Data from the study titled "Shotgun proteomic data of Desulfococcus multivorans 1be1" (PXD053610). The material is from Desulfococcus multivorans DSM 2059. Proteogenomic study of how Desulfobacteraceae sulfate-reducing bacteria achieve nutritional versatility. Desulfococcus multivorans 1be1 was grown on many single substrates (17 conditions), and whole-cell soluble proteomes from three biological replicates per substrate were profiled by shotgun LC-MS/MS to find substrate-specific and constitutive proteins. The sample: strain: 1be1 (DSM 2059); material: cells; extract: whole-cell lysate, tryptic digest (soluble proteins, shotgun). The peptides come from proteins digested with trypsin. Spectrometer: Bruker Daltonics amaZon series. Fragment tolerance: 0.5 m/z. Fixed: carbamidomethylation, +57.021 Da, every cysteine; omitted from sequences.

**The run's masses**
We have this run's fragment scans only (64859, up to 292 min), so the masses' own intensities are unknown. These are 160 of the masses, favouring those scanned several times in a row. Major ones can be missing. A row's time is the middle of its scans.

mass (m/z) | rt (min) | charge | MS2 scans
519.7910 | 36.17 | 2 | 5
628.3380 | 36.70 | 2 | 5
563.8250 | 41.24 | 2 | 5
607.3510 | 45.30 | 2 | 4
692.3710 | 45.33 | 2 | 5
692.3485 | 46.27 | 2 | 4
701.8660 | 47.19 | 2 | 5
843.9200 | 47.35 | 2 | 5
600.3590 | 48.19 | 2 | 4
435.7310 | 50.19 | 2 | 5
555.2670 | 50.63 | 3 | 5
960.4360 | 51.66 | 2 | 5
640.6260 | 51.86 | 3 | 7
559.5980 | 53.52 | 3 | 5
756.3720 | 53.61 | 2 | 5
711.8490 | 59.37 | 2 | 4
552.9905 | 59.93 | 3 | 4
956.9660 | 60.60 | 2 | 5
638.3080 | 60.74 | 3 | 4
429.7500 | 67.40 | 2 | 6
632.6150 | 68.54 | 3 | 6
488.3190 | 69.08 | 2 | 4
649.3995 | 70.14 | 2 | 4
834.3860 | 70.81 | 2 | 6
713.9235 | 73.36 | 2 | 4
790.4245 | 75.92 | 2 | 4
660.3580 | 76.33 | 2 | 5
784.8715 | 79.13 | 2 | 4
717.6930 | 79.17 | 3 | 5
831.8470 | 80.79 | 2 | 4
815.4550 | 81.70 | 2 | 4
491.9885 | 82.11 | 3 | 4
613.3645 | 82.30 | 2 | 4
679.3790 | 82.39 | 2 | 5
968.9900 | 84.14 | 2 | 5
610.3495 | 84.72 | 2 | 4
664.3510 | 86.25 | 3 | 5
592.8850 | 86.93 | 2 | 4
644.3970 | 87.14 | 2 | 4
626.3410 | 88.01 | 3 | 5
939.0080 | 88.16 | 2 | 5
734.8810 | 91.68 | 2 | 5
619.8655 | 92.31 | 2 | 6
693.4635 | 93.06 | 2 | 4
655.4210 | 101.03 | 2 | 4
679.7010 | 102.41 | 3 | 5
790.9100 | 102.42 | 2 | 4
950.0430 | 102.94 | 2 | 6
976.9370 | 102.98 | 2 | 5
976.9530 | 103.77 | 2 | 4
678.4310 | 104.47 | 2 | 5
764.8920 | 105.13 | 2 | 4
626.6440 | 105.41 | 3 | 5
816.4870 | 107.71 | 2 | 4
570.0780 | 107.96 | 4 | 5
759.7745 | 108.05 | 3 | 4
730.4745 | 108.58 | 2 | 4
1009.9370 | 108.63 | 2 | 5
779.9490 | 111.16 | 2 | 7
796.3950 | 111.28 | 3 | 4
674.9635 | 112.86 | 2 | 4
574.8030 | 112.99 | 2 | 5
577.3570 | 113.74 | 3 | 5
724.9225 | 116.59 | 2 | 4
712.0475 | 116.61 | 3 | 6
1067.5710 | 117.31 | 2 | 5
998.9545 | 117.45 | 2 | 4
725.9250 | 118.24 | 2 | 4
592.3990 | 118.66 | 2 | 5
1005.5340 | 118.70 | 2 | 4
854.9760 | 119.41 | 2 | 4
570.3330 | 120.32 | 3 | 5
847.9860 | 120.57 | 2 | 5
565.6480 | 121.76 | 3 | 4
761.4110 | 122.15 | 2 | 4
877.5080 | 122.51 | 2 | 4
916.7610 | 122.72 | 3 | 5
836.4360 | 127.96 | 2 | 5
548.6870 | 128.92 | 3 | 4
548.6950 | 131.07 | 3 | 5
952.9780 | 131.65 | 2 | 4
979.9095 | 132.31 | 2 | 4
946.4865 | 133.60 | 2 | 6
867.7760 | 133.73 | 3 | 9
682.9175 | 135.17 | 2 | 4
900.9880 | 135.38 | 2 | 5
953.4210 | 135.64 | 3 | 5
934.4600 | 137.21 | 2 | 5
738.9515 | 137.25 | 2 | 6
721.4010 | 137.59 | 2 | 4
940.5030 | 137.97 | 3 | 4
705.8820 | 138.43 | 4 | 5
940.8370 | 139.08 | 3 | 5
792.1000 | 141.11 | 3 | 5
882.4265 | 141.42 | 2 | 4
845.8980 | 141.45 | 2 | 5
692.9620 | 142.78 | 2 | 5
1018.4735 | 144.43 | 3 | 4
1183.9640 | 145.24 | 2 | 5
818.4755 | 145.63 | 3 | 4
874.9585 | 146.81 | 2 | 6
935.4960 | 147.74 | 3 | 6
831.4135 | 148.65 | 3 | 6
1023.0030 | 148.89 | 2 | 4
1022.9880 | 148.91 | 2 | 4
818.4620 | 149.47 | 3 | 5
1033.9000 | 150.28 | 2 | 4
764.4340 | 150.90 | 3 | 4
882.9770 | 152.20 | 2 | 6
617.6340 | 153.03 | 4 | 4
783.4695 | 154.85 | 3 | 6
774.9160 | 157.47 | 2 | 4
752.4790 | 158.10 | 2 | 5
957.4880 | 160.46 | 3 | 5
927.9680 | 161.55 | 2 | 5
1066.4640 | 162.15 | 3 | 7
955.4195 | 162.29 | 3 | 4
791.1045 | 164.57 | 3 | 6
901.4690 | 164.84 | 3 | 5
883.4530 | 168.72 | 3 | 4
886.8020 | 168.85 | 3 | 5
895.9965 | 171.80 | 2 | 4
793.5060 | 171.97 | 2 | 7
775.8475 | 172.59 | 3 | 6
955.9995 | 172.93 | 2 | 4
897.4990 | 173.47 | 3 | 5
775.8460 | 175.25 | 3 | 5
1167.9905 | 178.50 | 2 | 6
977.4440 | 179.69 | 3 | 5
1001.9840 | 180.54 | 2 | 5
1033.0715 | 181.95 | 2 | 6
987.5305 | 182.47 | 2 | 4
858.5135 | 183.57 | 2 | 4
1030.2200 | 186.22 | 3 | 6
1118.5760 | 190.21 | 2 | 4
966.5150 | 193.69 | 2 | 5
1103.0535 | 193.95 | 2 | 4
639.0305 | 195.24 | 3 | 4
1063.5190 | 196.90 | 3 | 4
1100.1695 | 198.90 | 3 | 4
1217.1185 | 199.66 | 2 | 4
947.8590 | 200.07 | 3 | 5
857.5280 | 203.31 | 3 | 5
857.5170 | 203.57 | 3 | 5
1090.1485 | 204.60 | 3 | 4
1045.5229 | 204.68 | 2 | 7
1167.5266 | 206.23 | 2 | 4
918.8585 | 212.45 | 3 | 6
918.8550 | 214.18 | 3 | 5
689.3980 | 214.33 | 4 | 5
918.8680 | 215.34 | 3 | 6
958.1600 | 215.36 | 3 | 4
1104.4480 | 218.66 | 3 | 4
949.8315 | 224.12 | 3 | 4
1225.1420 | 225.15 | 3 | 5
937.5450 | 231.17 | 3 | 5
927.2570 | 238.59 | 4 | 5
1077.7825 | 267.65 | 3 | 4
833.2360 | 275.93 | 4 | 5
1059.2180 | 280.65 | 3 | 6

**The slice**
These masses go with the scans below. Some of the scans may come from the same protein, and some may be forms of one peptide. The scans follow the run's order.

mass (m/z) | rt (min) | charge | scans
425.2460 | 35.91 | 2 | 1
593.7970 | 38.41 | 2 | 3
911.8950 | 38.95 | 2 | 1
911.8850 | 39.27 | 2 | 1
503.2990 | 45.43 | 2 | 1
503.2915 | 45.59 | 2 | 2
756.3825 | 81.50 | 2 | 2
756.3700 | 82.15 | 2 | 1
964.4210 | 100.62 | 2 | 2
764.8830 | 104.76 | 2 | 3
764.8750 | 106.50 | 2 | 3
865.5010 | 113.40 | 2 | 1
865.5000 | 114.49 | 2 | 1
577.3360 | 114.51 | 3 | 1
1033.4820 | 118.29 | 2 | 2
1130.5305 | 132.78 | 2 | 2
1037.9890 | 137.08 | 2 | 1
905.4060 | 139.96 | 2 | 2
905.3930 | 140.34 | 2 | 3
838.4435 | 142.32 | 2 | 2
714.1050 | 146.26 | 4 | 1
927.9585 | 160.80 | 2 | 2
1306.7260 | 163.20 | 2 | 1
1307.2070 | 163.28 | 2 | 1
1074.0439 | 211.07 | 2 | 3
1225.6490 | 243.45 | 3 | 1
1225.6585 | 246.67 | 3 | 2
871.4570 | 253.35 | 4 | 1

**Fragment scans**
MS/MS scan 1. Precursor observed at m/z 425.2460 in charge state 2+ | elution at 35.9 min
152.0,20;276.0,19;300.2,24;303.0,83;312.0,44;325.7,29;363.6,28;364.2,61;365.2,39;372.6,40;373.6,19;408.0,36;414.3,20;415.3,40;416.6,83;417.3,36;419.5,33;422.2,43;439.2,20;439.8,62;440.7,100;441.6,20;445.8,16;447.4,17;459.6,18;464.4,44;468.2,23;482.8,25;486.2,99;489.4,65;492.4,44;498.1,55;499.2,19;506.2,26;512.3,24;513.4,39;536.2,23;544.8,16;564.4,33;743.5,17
Assignment: unknown

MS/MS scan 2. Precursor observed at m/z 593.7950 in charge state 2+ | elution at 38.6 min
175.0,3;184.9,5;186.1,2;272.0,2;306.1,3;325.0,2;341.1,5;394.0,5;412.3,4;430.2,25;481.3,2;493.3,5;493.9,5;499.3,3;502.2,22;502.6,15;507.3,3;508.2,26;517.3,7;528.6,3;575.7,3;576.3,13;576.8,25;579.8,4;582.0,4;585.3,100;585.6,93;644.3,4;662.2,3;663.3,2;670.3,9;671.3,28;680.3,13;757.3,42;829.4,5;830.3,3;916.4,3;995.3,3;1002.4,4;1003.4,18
Assignment: IASSASYNSMR (99%)
Peak identities: 272.0 -> b3; 306.1 -> y2; 341.1 -> b4-H2O; 412.3 -> b5-H2O; 430.2 -> b5; 499.3 -> b6-H2O; 507.3 -> y4; 517.3 -> b6; 585.6 -> prec-NH3^2+; 662.2 -> b7-H2O; 670.3 -> y5; 680.3 -> b7; 757.3 -> y6; 1002.4 -> y9

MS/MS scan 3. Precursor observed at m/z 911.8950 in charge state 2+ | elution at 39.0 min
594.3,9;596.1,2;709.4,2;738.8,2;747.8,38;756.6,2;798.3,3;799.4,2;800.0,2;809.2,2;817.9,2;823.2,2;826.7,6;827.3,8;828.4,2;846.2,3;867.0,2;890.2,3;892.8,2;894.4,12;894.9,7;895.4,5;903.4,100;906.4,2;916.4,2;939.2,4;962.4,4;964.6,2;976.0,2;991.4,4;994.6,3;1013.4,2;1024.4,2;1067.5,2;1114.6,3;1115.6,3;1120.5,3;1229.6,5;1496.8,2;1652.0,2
Assignment: GLGTPNYCNHDTSCAR (90%)
Peak identities: 594.3 -> y5; 709.4 -> y6; 747.8 -> y12^2+; 798.3 -> y13^2+; 817.9 -> y14-H2O^2+; 903.4 -> prec-H2O^2+; 1114.6 -> b10; 1120.5 -> y9; 1229.6 -> b11

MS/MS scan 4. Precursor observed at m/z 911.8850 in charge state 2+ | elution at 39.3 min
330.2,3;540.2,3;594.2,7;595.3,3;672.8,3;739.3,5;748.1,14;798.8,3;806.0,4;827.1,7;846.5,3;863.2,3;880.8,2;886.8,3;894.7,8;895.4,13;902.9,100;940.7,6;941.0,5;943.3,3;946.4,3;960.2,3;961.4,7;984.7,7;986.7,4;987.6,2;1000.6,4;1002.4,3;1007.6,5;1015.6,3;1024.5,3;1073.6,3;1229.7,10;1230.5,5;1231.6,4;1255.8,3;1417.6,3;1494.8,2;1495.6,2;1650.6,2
Same precursor as scan 3 and at about the same time. Recurring here: that scan's b11, y5 and y12^2+.
Assignment: GLGTPNYCNHDTSCAR (95%)
Peak identities: 540.2 -> b6; 594.2 -> y5; 595.3 -> y5 iso1; 748.1 -> y12^2+; 863.2 -> b8; 902.9 -> prec-H2O^2+; 943.3 -> y8-NH3; 1229.7 -> b11; 1230.5 -> b11 iso1; 1417.6 -> b13

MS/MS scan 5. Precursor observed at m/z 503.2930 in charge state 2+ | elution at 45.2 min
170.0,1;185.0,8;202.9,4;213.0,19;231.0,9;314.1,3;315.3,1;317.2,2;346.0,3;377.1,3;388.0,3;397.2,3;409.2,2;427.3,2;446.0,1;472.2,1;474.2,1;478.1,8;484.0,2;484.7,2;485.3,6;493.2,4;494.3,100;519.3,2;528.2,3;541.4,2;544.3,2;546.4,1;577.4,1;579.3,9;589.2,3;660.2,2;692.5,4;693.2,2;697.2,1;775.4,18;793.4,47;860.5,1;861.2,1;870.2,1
Assignment: LVTITTTEK (99%)
Peak identities: 185.0 -> a2; 213.0 -> b2; 231.0 -> y4-H2O^2+ or y4-NH3^2+; 314.1 -> b3; 377.1 -> y3; 397.2 -> y7^2+; 478.1 -> y4; 494.3 -> prec-H2O^2+; 528.2 -> b5; 579.3 -> y5; 775.4 -> y7-H2O; 793.4 -> y7

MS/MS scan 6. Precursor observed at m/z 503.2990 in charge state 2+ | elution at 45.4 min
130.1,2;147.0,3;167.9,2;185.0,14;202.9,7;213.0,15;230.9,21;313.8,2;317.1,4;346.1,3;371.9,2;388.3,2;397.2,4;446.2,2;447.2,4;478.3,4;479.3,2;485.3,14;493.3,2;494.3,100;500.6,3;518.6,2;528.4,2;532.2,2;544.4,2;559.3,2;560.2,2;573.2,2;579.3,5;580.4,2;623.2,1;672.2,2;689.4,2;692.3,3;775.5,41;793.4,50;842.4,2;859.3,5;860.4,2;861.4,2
Same precursor as scan 5 and at about the same time. The peaks in common include that scan's b2, b5, y4, y5, y7 and y7^2+.
Assignment: LVTITTTEK (98%)
Peak identities: 147.0 -> y1; 185.0 -> a2; 213.0 -> b2; 230.9 -> y4-H2O^2+ or y4-NH3^2+; 397.2 -> y7^2+; 478.3 -> y4; 479.3 -> y4 iso1; 494.3 -> prec-H2O^2+; 528.4 -> b5; 579.3 -> y5; 580.4 -> y5 iso1; 692.3 -> y6; 793.4 -> y7; 859.3 -> b8; 860.4 -> b8 iso1

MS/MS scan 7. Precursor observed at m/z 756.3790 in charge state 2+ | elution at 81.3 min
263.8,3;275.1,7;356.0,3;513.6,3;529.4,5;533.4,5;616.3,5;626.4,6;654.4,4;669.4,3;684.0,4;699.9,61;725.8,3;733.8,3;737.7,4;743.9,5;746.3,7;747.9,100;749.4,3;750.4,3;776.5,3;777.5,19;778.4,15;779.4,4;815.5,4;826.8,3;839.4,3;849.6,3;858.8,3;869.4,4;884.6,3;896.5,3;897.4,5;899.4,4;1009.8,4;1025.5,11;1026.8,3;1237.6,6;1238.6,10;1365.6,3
Assignment: EMLIEFSEEEKK (99%)
Peak identities: 275.1 -> y2; 533.4 -> y4; 616.3 -> b5; 626.4 -> y10^2+; 746.3 -> b6-NH3; 747.9 -> prec-H2O^2+; 749.4 -> y6; 896.5 -> y7; 1025.5 -> y8; 1237.6 -> b10; 1365.6 -> b11

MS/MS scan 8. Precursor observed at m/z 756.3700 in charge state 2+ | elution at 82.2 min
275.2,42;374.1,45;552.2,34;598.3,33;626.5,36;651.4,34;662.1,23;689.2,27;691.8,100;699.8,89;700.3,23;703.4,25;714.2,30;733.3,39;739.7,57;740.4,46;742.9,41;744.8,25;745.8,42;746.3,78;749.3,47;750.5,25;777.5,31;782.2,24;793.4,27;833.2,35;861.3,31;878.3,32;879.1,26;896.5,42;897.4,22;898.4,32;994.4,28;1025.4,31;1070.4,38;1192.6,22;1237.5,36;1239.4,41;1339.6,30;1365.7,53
The same precursor as scan 7. Shared peaks include scan 7's b10, b11, y2, y6, y7, y8 and y10^2+.
Assignment: EMLIEFSEEEKK (99%)
Peak identities: 275.2 -> y2; 374.1 -> b3; 598.3 -> b5-H2O; 626.5 -> y10^2+; 691.8 -> y11^2+; 749.3 -> y6; 750.5 -> y6 iso1; 896.5 -> y7; 897.4 -> y7 iso1; 1025.4 -> y8; 1237.5 -> b10; 1365.7 -> b11

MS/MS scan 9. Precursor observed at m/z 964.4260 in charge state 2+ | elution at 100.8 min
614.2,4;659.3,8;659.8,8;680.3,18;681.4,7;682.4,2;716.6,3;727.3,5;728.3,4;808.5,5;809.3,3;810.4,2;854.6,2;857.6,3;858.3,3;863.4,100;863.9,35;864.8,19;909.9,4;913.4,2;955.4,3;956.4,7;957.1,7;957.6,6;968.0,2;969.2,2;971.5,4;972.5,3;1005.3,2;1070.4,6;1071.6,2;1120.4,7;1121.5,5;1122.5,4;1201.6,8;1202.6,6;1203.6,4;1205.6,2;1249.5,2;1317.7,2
Assignment: SDYMDDMVYKPGMGYR (99%)
Peak identities: 659.3 -> y11^2+; 680.3 -> y6; 681.4 -> y6 iso1; 727.3 -> b6; 808.5 -> y7; 809.3 -> y7 iso1; 858.3 -> b7; 863.4 -> y14^2+; 955.4 -> prec-H2O^2+; 971.5 -> y8; 972.5 -> y8 iso1; 1120.4 -> b9; 1121.5 -> b9 iso1; 1201.6 -> y10; 1202.6 -> y10 iso1

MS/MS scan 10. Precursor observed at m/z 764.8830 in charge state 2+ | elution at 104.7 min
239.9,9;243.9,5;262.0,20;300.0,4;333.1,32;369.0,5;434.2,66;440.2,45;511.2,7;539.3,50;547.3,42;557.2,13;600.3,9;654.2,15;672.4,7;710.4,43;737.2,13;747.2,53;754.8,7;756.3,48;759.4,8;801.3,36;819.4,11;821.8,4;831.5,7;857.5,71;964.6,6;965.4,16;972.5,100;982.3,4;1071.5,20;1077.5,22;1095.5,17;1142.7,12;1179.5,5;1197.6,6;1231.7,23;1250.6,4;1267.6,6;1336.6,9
Assignment: EQEAVDFYLTASR (99%)
Peak identities: 262.0 -> y2; 333.1 -> y3; 369.0 -> b3-H2O; 434.2 -> y4; 440.2 -> b4-H2O; 539.3 -> b5-H2O; 547.3 -> y5; 557.2 -> b5; 654.2 -> b6-H2O; 672.4 -> b6; 710.4 -> y6; 756.3 -> prec-H2O^2+; 801.3 -> b7-H2O; 819.4 -> b7; 857.5 -> y7; 964.6 -> b8-H2O; 965.4 -> b8-NH3; 972.5 -> y8; 982.3 -> b8; 1071.5 -> y9; 1077.5 -> b9-H2O; 1095.5 -> b9; 1142.7 -> y10; 1179.5 -> b10-NH3; 1250.6 -> b11-NH3; 1267.6 -> b11; 1336.6 -> b12-H2O

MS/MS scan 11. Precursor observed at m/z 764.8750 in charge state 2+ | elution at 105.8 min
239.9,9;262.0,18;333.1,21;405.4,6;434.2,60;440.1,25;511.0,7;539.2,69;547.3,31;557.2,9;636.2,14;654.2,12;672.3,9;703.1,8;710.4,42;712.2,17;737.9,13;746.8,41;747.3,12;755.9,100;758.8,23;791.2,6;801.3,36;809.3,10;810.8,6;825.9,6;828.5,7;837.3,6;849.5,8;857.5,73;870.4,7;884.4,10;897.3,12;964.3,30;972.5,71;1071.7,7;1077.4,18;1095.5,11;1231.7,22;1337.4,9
Same precursor as scan 10. Shared peaks include that scan's y2, y3, y4, y5, y6, y7, y8 and y9.
Assignment: EQEAVDFYLTASR (99%)
Peak identities: 262.0 -> y2; 333.1 -> y3; 434.2 -> y4; 440.1 -> b4-H2O; 539.2 -> b5-H2O; 547.3 -> y5; 557.2 -> b5; 636.2 -> y11^2+; 654.2 -> b6-H2O; 672.3 -> b6; 710.4 -> y6; 755.9 -> prec-H2O^2+; 801.3 -> b7-H2O; 857.5 -> y7; 964.3 -> b8-H2O; 972.5 -> y8; 1071.7 -> y9; 1077.4 -> b9-H2O; 1095.5 -> b9

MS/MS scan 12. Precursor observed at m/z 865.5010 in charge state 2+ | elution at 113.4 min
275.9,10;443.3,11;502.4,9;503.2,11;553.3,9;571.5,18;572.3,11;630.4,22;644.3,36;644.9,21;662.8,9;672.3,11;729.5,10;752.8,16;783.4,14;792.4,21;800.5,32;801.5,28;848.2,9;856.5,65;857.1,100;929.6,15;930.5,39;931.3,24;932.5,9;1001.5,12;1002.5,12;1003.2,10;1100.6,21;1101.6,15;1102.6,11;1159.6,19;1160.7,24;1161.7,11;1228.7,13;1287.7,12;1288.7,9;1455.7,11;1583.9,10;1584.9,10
Assignment: LLTDKTEEAVQLLEK (99%)
Peak identities: 443.3 -> b4; 502.4 -> y4; 553.3 -> b5-H2O; 571.5 -> b5 or y10-H2O^2+; 630.4 -> y5; 644.3 -> y11^2+; 672.3 -> b6; 729.5 -> y6; 783.4 -> b7-H2O or y7-NH3; 792.4 -> b14^2+; 800.5 -> y7; 856.5 -> prec-H2O^2+; 929.6 -> y8; 930.5 -> b8; 931.3 -> b8 iso1; 1001.5 -> b9; 1100.6 -> b10; 1101.6 -> b10 iso1; 1159.6 -> y10; 1228.7 -> b11; 1287.7 -> y11; 1288.7 -> y11 iso1; 1583.9 -> b14; 1584.9 -> b14 iso1

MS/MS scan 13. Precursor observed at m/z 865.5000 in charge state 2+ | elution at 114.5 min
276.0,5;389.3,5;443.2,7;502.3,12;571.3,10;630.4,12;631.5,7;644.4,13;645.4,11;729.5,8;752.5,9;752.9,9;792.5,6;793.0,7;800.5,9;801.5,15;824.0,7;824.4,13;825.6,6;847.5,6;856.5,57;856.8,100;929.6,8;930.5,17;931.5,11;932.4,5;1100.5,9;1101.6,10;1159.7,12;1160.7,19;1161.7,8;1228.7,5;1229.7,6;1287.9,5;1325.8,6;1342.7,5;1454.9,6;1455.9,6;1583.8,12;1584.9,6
Same precursor as scan 12. Recurring here: that scan's b14^2+, y4, y5, y6, y7, y8, y10 and y11.
Assignment: LLTDKTEEAVQLLEK (99%)
Peak identities: 276.0 -> y2; 389.3 -> y3; 443.2 -> b4; 502.3 -> y4; 571.3 -> b5; 630.4 -> y5; 631.5 -> y5 iso1; 644.4 -> a6 or y11^2+; 729.5 -> y6; 752.5 -> y13^2+; 792.5 -> b14^2+; 800.5 -> y7; 801.5 -> b7; 856.8 -> prec-H2O^2+; 929.6 -> y8; 930.5 -> b8; 931.5 -> b8 iso1; 1100.5 -> b10; 1159.7 -> y10; 1228.7 -> b11; 1287.9 -> y11; 1454.9 -> b13; 1455.9 -> b13 iso1; 1583.8 -> b14; 1584.9 -> b14 iso1

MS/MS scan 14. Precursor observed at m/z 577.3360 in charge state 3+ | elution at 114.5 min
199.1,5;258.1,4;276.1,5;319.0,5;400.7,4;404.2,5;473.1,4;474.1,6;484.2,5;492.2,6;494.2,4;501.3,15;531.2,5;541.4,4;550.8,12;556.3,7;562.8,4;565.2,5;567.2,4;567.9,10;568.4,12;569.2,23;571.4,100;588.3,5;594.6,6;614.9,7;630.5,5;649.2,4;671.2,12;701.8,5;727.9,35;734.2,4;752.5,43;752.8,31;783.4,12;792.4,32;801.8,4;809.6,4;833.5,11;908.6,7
The same neutral mass as scan 13, at another charge and at about the same time. Recurring here: that scan's b14^2+, y2, y5 and y13^2+.
Assignment: LLTDKTEEAVQLLEK (99%)
Peak identities: 276.1 -> y2; 501.3 -> b9^2+; 550.8 -> b10^2+; 614.9 -> b11^2+; 630.5 -> y5; 671.2 -> b12^2+; 727.9 -> b13^2+; 752.5 -> y13^2+; 792.4 -> b14^2+

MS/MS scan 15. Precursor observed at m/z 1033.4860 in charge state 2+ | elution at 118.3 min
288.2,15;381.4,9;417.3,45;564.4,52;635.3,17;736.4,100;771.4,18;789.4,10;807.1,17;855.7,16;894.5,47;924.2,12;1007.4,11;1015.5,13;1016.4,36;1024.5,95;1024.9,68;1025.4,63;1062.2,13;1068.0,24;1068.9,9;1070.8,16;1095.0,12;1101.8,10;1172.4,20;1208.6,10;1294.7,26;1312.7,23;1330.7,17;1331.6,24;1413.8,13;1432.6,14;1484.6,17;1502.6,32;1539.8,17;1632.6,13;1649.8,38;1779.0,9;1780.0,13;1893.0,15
Assignment: DIEAVDQGTNESATAFELR (90%)
Peak identities: 288.2 -> y2; 417.3 -> y3; 564.4 -> y4; 635.3 -> y5; 736.4 -> y6; 771.4 -> b7; 789.4 -> y7-H2O; 894.5 -> y8; 1024.5 -> prec-H2O^2+; 1172.4 -> b11; 1312.7 -> b13-H2O; 1330.7 -> b13; 1484.6 -> b15-H2O; 1502.6 -> b15; 1632.6 -> b16-NH3; 1649.8 -> b16

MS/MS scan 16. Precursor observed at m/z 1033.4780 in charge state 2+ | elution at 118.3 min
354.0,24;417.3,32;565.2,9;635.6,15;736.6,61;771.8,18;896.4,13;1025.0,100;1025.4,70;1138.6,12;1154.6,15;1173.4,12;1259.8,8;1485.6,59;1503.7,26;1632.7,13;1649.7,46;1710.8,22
Same precursor as scan 15 and at about the same time. The peaks in common include scan 15's b7, b16, y3, y5 and y6.
Assignment: DIEAVDQGTNESATAFELR (90%)
Peak identities: 417.3 -> y3; 635.6 -> y5; 736.6 -> y6; 771.8 -> b7; 1154.6 -> b11-H2O; 1259.8 -> b12; 1632.7 -> b16-NH3; 1649.7 -> b16

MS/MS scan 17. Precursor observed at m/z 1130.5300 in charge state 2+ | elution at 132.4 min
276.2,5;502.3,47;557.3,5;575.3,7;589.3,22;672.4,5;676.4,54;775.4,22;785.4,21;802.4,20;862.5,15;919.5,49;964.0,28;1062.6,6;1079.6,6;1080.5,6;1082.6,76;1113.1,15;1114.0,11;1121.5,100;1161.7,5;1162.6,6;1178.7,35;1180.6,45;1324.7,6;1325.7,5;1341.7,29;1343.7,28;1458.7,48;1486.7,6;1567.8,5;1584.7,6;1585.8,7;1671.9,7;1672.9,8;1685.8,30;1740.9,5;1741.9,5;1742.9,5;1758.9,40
Assignment: FGEAGININYVYGSVSSPEEK (99%)
Peak identities: 276.2 -> y2; 502.3 -> y4; 557.3 -> b6-H2O; 575.3 -> b6; 589.3 -> y5; 672.4 -> b7-NH3; 676.4 -> y6; 775.4 -> y7; 785.4 -> b8-NH3; 802.4 -> b8; 862.5 -> y8; 919.5 -> y9; 964.0 -> y18^2+; 1062.6 -> b10-NH3; 1079.6 -> b10; 1082.6 -> y10; 1121.5 -> prec-H2O^2+; 1161.7 -> b11-NH3; 1178.7 -> b11; 1324.7 -> b12-NH3; 1325.7 -> b12-NH3 iso1; 1341.7 -> b12; 1458.7 -> y13; 1567.8 -> b15-NH3; 1584.7 -> b15; 1585.8 -> b15 iso1; 1671.9 -> b16; 1672.9 -> b16 iso1; 1685.8 -> y15; 1740.9 -> b17-H2O; 1758.9 -> b17

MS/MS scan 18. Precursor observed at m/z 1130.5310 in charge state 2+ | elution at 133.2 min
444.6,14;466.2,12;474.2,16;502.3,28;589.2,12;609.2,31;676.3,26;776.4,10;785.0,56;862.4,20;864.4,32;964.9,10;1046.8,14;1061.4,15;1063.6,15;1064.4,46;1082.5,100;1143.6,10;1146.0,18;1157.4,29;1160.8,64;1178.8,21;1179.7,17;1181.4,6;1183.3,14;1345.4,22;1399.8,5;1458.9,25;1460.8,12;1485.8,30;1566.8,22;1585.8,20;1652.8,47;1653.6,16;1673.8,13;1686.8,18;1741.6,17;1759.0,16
The same precursor as scan 17. The peaks in common include that scan's b11, b17, y4, y5, y6, y8, y10 and y13.
Assignment: FGEAGININYVYGSVSSPEEK (90%)
Peak identities: 502.3 -> y4; 589.2 -> y5; 676.3 -> y6; 862.4 -> y8; 1061.4 -> b10-H2O; 1082.5 -> y10; 1160.8 -> b11-H2O; 1178.8 -> b11; 1179.7 -> b11 iso1; 1181.4 -> y11; 1458.9 -> y13; 1485.8 -> b14; 1566.8 -> b15-H2O; 1759.0 -> b17

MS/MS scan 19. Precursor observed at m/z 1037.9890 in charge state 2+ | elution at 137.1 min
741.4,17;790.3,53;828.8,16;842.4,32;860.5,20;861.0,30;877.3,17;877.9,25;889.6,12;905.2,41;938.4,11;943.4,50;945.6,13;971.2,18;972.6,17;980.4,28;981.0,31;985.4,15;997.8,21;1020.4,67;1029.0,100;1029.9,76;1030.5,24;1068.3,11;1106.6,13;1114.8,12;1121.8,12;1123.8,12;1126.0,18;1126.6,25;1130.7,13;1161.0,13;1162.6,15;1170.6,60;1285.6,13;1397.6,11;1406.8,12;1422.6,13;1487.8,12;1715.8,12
Assignment: HKLGLETLYDDHMAEMGD (90%)
Peak identities: 790.3 -> y7; 905.2 -> y8; 943.4 -> b16^2+; 1020.4 -> y9; 1029.0 -> prec-H2O^2+; 1170.6 -> b10; 1285.6 -> b11; 1397.6 -> y12; 1422.6 -> b12

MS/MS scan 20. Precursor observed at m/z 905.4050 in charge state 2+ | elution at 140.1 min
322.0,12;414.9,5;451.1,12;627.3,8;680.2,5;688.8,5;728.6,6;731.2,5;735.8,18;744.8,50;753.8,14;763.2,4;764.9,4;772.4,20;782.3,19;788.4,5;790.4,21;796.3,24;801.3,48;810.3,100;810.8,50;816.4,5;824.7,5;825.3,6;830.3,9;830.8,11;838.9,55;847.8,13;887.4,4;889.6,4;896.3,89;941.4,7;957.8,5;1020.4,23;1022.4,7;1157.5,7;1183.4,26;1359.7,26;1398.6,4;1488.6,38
Assignment: LGLETLYDDHMAEMGD (99%)
Peak identities: 322.0 -> y3; 451.1 -> y4; 627.3 -> b6; 680.2 -> b12^2+; 735.8 -> b13-H2O^2+; 744.8 -> b13^2+; 772.4 -> b7-H2O; 790.4 -> b7 or y7; 801.3 -> b14-H2O^2+; 810.3 -> b14^2+; 838.9 -> b15^2+; 887.4 -> b8-H2O; 896.3 -> prec-H2O^2+; 1020.4 -> y9; 1157.5 -> b10; 1183.4 -> y10; 1359.7 -> b12; 1488.6 -> b13

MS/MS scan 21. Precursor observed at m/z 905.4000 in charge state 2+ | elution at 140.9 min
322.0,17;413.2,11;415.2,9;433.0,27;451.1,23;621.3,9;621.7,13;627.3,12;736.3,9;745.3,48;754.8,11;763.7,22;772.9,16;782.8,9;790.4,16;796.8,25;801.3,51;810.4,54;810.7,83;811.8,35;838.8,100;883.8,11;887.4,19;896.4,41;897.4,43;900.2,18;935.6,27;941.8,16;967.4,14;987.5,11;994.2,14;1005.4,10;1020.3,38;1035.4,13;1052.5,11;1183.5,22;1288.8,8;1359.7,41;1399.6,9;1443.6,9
The same precursor as scan 20. Recurring here: that scan's b6, b12, b14^2+, b15^2+, y3, y4, y9 and y10.
Assignment: LGLETLYDDHMAEMGD (99%)
Peak identities: 322.0 -> y3; 413.2 -> b4; 451.1 -> y4; 627.3 -> b6; 754.8 -> y13-H2O^2+; 763.7 -> y13^2+; 790.4 -> b7 or y7; 810.7 -> b14^2+; 838.8 -> b15^2+; 887.4 -> b8-H2O or y8-H2O; 896.4 -> prec-H2O^2+; 897.4 -> prec-NH3^2+; 1020.3 -> y9; 1183.5 -> y10; 1288.8 -> b11; 1359.7 -> b12

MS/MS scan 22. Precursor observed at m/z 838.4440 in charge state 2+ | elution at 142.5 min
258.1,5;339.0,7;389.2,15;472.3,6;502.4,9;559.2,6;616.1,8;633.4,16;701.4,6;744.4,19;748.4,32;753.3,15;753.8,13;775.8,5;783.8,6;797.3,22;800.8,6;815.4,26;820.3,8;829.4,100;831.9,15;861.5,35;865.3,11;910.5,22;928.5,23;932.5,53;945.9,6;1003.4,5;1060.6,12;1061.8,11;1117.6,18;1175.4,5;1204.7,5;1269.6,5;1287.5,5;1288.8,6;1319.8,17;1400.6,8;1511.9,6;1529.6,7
Assignment: AVSVDSGGAALDMLLEK (99%)
Peak identities: 389.2 -> y3; 472.3 -> b5; 502.4 -> y4 or y9^2+; 559.2 -> b6; 633.4 -> y5; 744.4 -> b9; 748.4 -> y6; 753.3 -> y15^2+; 797.3 -> b10-H2O; 815.4 -> b10; 829.4 -> prec-H2O^2+; 861.5 -> y7; 910.5 -> b11-H2O; 928.5 -> b11; 932.5 -> y8; 1003.4 -> y9; 1060.6 -> y10; 1117.6 -> y11; 1204.7 -> y12; 1269.6 -> b14-H2O; 1287.5 -> b14; 1319.8 -> y13; 1511.9 -> b16-H2O; 1529.6 -> b16

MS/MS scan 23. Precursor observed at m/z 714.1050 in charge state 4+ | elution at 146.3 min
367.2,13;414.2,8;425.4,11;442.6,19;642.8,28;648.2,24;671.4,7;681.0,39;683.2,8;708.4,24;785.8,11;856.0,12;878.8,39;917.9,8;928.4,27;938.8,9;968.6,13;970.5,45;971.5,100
Assignment: unidentified

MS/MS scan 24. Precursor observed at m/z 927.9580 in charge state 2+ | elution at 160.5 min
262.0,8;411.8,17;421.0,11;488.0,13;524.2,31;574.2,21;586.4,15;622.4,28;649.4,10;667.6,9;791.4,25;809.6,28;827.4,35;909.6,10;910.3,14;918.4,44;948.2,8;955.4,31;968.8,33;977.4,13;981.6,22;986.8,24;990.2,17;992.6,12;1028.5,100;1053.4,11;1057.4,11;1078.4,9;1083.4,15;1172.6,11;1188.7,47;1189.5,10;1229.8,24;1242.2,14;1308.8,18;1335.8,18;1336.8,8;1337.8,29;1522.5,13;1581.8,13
Assignment: CLFVFCPEDIQLASR (99%)
Peak identities: 262.0 -> y2; 421.0 -> b3; 574.2 -> y5; 649.4 -> b5-H2O; 667.6 -> b5; 791.4 -> y13^2+; 809.6 -> b6-H2O; 827.4 -> b6; 1028.5 -> y9; 1053.4 -> b8; 1188.7 -> y10; 1335.8 -> y11; 1336.8 -> y11 iso1; 1522.5 -> b12; 1581.8 -> y13

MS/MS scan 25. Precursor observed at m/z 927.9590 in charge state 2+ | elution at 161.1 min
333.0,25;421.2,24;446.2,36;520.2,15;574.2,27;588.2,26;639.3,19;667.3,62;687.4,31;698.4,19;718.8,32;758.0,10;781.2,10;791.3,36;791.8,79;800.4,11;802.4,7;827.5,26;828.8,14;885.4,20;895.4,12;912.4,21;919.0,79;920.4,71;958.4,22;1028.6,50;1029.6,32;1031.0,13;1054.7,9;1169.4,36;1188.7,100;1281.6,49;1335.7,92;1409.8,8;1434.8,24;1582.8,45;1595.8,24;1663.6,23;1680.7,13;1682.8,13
The same precursor as scan 24. Shared peaks include scan 24's b3, b5, b6, y5, y9, y10, y11 and y13^2+.
Assignment: CLFVFCPEDIQLASR (99%)
Peak identities: 333.0 -> y3; 421.2 -> b3; 446.2 -> y4; 520.2 -> b4; 574.2 -> y5; 639.3 -> a5; 667.3 -> b5; 687.4 -> y6; 791.8 -> y13^2+; 802.4 -> y7; 827.5 -> b6; 919.0 -> prec-H2O^2+; 1028.6 -> y9; 1029.6 -> y9 iso1; 1188.7 -> y10; 1281.6 -> b10; 1335.7 -> y11; 1409.8 -> b11; 1434.8 -> y12; 1663.6 -> b14-NH3; 1680.7 -> b14

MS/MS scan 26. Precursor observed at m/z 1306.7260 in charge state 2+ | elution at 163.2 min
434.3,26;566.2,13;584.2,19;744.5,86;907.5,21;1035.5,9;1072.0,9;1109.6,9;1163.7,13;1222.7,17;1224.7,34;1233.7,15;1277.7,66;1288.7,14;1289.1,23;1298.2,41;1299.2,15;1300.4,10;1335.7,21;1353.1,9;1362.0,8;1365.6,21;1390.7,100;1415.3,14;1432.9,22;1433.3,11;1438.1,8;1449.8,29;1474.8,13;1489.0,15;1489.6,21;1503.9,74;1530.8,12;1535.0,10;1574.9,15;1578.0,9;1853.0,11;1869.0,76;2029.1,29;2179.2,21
Assignment: TGAQLLPEDLALLNQQYPNVSTVK (90%)
Peak identities: 434.3 -> y4; 584.2 -> b6; 744.5 -> y7; 907.5 -> y8 or b9-H2O; 1035.5 -> y9; 1072.0 -> y19^2+; 1109.6 -> b11; 1163.7 -> y10; 1222.7 -> b12; 1277.7 -> y11; 1298.2 -> prec-H2O^2+; 1335.7 -> b13; 1390.7 -> y12; 1449.8 -> b14; 1503.9 -> y13; 1574.9 -> y14; 1578.0 -> b15; 1869.0 -> b17; 2029.1 -> y18; 2179.2 -> b20

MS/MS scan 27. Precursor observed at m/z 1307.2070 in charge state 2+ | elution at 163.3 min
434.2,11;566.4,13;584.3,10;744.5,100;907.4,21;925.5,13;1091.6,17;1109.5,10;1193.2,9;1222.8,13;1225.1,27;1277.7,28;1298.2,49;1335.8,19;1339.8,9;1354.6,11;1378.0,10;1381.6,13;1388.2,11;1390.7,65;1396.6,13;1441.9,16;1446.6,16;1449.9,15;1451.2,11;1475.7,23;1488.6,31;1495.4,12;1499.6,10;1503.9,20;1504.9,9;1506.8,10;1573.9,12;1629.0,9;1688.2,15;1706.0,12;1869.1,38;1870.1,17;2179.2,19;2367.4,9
Assignment: TGAQLLPEDLALLNQQYPNVSTVK isolated at M+1 (90%)
Peak identities: 434.2 -> y4; 566.4 -> b6-H2O; 584.3 -> b6; 744.5 -> y7; 907.4 -> b9-H2O or y8; 925.5 -> b9; 1091.6 -> b11-H2O; 1109.5 -> b11; 1222.8 -> b12; 1277.7 -> y11; 1335.8 -> b13; 1390.7 -> y12; 1449.9 -> b14; 1503.9 -> y13; 1504.9 -> y13 iso1; 1706.0 -> b16; 1869.1 -> b17; 1870.1 -> b17 iso1; 2179.2 -> b20; 2367.4 -> b22

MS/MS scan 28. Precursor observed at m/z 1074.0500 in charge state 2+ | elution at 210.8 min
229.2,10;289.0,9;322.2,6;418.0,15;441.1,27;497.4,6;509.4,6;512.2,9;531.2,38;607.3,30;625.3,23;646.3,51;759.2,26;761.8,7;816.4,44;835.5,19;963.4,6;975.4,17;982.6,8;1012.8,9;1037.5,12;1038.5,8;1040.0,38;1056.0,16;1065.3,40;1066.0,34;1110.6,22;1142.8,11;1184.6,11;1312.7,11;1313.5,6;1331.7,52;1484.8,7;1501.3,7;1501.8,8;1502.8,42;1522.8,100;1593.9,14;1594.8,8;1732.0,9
Assignment: TPEILAPISDFFGIDIENR (99%)
Peak identities: 289.0 -> y2; 418.0 -> y3; 441.1 -> b4; 531.2 -> y4; 607.3 -> b6-H2O; 625.3 -> b6; 646.3 -> y5; 759.2 -> y6; 761.8 -> y13^2+; 816.4 -> y7; 835.5 -> b8; 963.4 -> y8; 975.4 -> y17^2+; 1037.5 -> b10; 1038.5 -> b10 iso1; 1065.3 -> prec-H2O^2+; 1066.0 -> prec-NH3^2+; 1110.6 -> y9; 1184.6 -> b11; 1312.7 -> y11; 1331.7 -> b12; 1484.8 -> b14-NH3; 1501.8 -> b14; 1522.8 -> y13; 1593.9 -> y14; 1594.8 -> y14 iso1

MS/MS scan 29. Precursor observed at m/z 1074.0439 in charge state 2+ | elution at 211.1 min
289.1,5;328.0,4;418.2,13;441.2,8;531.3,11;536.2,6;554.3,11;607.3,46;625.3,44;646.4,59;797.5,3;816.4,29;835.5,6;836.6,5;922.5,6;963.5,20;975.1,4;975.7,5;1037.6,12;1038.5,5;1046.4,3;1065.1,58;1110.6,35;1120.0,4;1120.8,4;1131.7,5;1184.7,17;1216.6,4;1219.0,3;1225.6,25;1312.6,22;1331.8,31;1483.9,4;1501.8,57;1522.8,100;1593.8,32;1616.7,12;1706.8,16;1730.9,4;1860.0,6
The same precursor as scan 28 and at about the same time. Shared peaks include that scan's y5, y7, y8, y9, y11, y13, y14 and y17^2+.
Assignment: TPEILAPISDFFGIDIENR (99%)
Peak identities: 289.1 -> y2; 418.2 -> y3; 441.2 -> b4; 531.3 -> y4; 536.2 -> b5-H2O; 554.3 -> b5; 607.3 -> b6-H2O; 625.3 -> b6; 646.4 -> y5; 797.5 -> y14^2+; 816.4 -> y7; 835.5 -> b8; 922.5 -> b9; 963.5 -> y8; 975.1 -> y17^2+; 1037.6 -> b10; 1038.5 -> b10 iso1; 1065.1 -> prec-H2O^2+; 1110.6 -> y9; 1184.7 -> b11; 1225.6 -> y10; 1312.6 -> y11; 1331.8 -> b12; 1483.9 -> b14-H2O; 1501.8 -> b14; 1522.8 -> y13; 1593.8 -> y14; 1616.7 -> b15; 1706.8 -> y15

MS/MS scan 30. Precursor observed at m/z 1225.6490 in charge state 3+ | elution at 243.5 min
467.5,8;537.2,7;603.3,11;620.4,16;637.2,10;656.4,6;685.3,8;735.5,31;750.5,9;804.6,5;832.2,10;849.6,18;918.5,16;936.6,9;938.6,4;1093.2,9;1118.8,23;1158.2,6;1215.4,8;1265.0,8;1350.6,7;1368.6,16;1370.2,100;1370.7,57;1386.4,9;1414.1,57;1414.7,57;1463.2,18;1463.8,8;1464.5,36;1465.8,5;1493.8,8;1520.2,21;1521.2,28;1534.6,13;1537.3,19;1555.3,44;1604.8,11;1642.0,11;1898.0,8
Assignment: NPLAAVALVSPLSEEAFHETTEGLGLLAQLPPHPR (90%)
Peak identities: 467.5 -> b5; 603.3 -> y5; 620.4 -> b7-NH3; 637.2 -> b7; 685.3 -> y13^2+; 750.5 -> b8; 849.6 -> b9; 918.5 -> b10-H2O; 936.6 -> b10; 1118.8 -> a12; 1265.0 -> y23^2+; 1350.6 -> y13-H2O; 1368.6 -> y13; 1370.2 -> y25^2+; 1414.1 -> y26^2+; 1463.2 -> y27^2+; 1520.2 -> y28^2+; 1537.3 -> b30^2+; 1555.3 -> y29^2+; 1604.8 -> y30^2+

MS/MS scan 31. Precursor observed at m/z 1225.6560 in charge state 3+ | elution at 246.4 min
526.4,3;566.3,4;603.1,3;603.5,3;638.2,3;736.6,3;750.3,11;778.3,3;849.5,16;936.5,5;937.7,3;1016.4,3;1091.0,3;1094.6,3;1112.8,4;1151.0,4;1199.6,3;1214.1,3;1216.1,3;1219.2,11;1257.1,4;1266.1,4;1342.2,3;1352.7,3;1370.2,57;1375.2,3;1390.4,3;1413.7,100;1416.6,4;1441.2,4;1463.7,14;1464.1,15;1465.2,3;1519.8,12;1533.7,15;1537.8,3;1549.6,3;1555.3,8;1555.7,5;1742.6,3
Same precursor as scan 30, but 3 min later. Shared peaks include scan 30's b8, b9, b10, y25^2+, y26^2+, y28^2+ and y29^2+.
Assignment: NPLAAVALVSPLSEEAFHETTEGLGLLAQLPPHPR (60%)
Peak identities: 566.3 -> b6; 750.3 -> b8; 849.5 -> b9; 936.5 -> b10; 1370.2 -> y25^2+; 1413.7 -> y26^2+; 1463.7 -> a15 or y27^2+; 1519.8 -> y28^2+; 1555.3 -> y29^2+

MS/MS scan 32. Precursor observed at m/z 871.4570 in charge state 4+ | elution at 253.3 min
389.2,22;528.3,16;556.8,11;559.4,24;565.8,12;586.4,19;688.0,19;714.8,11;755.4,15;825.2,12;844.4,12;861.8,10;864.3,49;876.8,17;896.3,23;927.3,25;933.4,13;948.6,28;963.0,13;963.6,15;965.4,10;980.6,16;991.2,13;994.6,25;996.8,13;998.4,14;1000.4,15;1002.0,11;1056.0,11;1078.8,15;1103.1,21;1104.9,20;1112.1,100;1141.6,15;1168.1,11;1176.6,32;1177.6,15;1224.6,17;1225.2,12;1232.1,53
Assignment: LSTLFADAGINIDAITIQDASAYVQALFQARGK isolated at M+1 (25%); alternatively LSTLFADAGIN[Deamidated]IDAITIQDASAYVQALFQARGK (25%)
Either deamidation, or the instrument picked a heavier isotope.
Peak identities for the first candidate: 559.4 -> y5

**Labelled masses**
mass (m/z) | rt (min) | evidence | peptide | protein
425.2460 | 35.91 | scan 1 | unknown | -
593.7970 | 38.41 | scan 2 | IASSASYNSMR | Amino acid-binding ACT domain-containing protein (S7UUU7)
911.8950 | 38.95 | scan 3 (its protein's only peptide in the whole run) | GLGTPNYCNHDTSCAR | Molybdopterin oxidoreductase (S7TUP6) (rests on one peptide)
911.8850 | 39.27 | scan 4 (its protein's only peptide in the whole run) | GLGTPNYCNHDTSCAR | Molybdopterin oxidoreductase (S7TUP6) (rests on one peptide)
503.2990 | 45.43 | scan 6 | LVTITTTEK | dapA
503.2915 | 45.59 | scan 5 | LVTITTTEK | dapA
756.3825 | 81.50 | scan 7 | EMLIEFSEEEKK | Rubrerythrin Rbr (S7U688)
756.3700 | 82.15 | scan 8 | EMLIEFSEEEKK | Rubrerythrin Rbr (S7U688)
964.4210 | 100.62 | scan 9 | SDYMDDMVYKPGMGYR | Rubrerythrin Rbr (S7U688)
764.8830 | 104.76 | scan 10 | EQEAVDFYLTASR | Rubrerythrin Rbr (S7U688)
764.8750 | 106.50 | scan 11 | EQEAVDFYLTASR | Rubrerythrin Rbr (S7U688)
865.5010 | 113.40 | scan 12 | LLTDKTEEAVQLLEK | Amino acid-binding ACT domain-containing protein (S7UUU7)
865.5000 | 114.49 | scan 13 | LLTDKTEEAVQLLEK | Amino acid-binding ACT domain-containing protein (S7UUU7)
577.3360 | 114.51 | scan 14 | LLTDKTEEAVQLLEK | Amino acid-binding ACT domain-containing protein (S7UUU7)
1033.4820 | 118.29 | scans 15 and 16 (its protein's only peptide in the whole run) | DIEAVDQGTNESATAFELR | dksA (rests on one peptide)
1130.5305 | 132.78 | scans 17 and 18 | FGEAGININYVYGSVSSPEEK | Amino acid-binding ACT domain-containing protein (S7UUU7)
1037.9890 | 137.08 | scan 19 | HKLGLETLYDDHMAEMGD | Rubrerythrin Rbr (S7U688)
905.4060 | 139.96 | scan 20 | LGLETLYDDHMAEMGD | Rubrerythrin Rbr (S7U688)
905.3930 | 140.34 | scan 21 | LGLETLYDDHMAEMGD | Rubrerythrin Rbr (S7U688)
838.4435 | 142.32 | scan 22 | AVSVDSGGAALDMLLEK | Response regulator receiver protein (S7U2X4)
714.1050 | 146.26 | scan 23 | unknown | -
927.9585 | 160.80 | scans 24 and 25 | CLFVFCPEDIQLASR | Amino acid-binding ACT domain-containing protein (S7UUU7)
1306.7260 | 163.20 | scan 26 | TGAQLLPEDLALLNQQYPNVSTVK | dapA
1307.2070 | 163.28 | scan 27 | TGAQLLPEDLALLNQQYPNVSTVK isolated at M+1 | dapA
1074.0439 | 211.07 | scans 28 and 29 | TPEILAPISDFFGIDIENR | dapA
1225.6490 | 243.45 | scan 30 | NPLAAVALVSPLSEEAFHETTEGLGLLAQLPPHPR | Response regulator receiver protein (S7U2X4)
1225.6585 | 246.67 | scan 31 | NPLAAVALVSPLSEEAFHETTEGLGLLAQLPPHPR (uncertain) | Response regulator receiver protein (S7U2X4), if the peptide is right
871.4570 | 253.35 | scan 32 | LSTLFADAGINIDAITIQDASAYVQALFQARGK isolated at M+1 (only a guess) | Amino acid-binding ACT domain-containing protein (S7UUU7), if the peptide is right

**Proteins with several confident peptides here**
- Scans 2, 12, 13, 14, 17, 18, 24 and 25: 4 peptides of Amino acid-binding ACT domain-containing protein (dsmv_2894, S7UUU7). These scans cover residues 57-67, 78-92 and 121-156 of its 160 residues. Scan 32 may belong here too.
- Scans 5, 6, 26, 27, 28 and 29: 3 peptides of 4-hydroxy-tetrahydrodipicolinate synthase (dapA, S7TWR6). These scans cover residues 140-163, 247-255 and 311-329 of its 344 residues.
- Scans 7, 8, 9, 10, 11, 19, 20 and 21: 5 peptides of Rubrerythrin Rbr (dsmv_3768, S7U688). These scans cover residues 17-29, 38-49, 80-95 and 138-155 of its 155 residues.
- Scans 22 and 30: 2 peptides of Response regulator receiver protein (dsmv_1346, S7U2X4). These scans cover residues 28-44 and 71-105 of its 128 residues. Scan 31 may belong here too.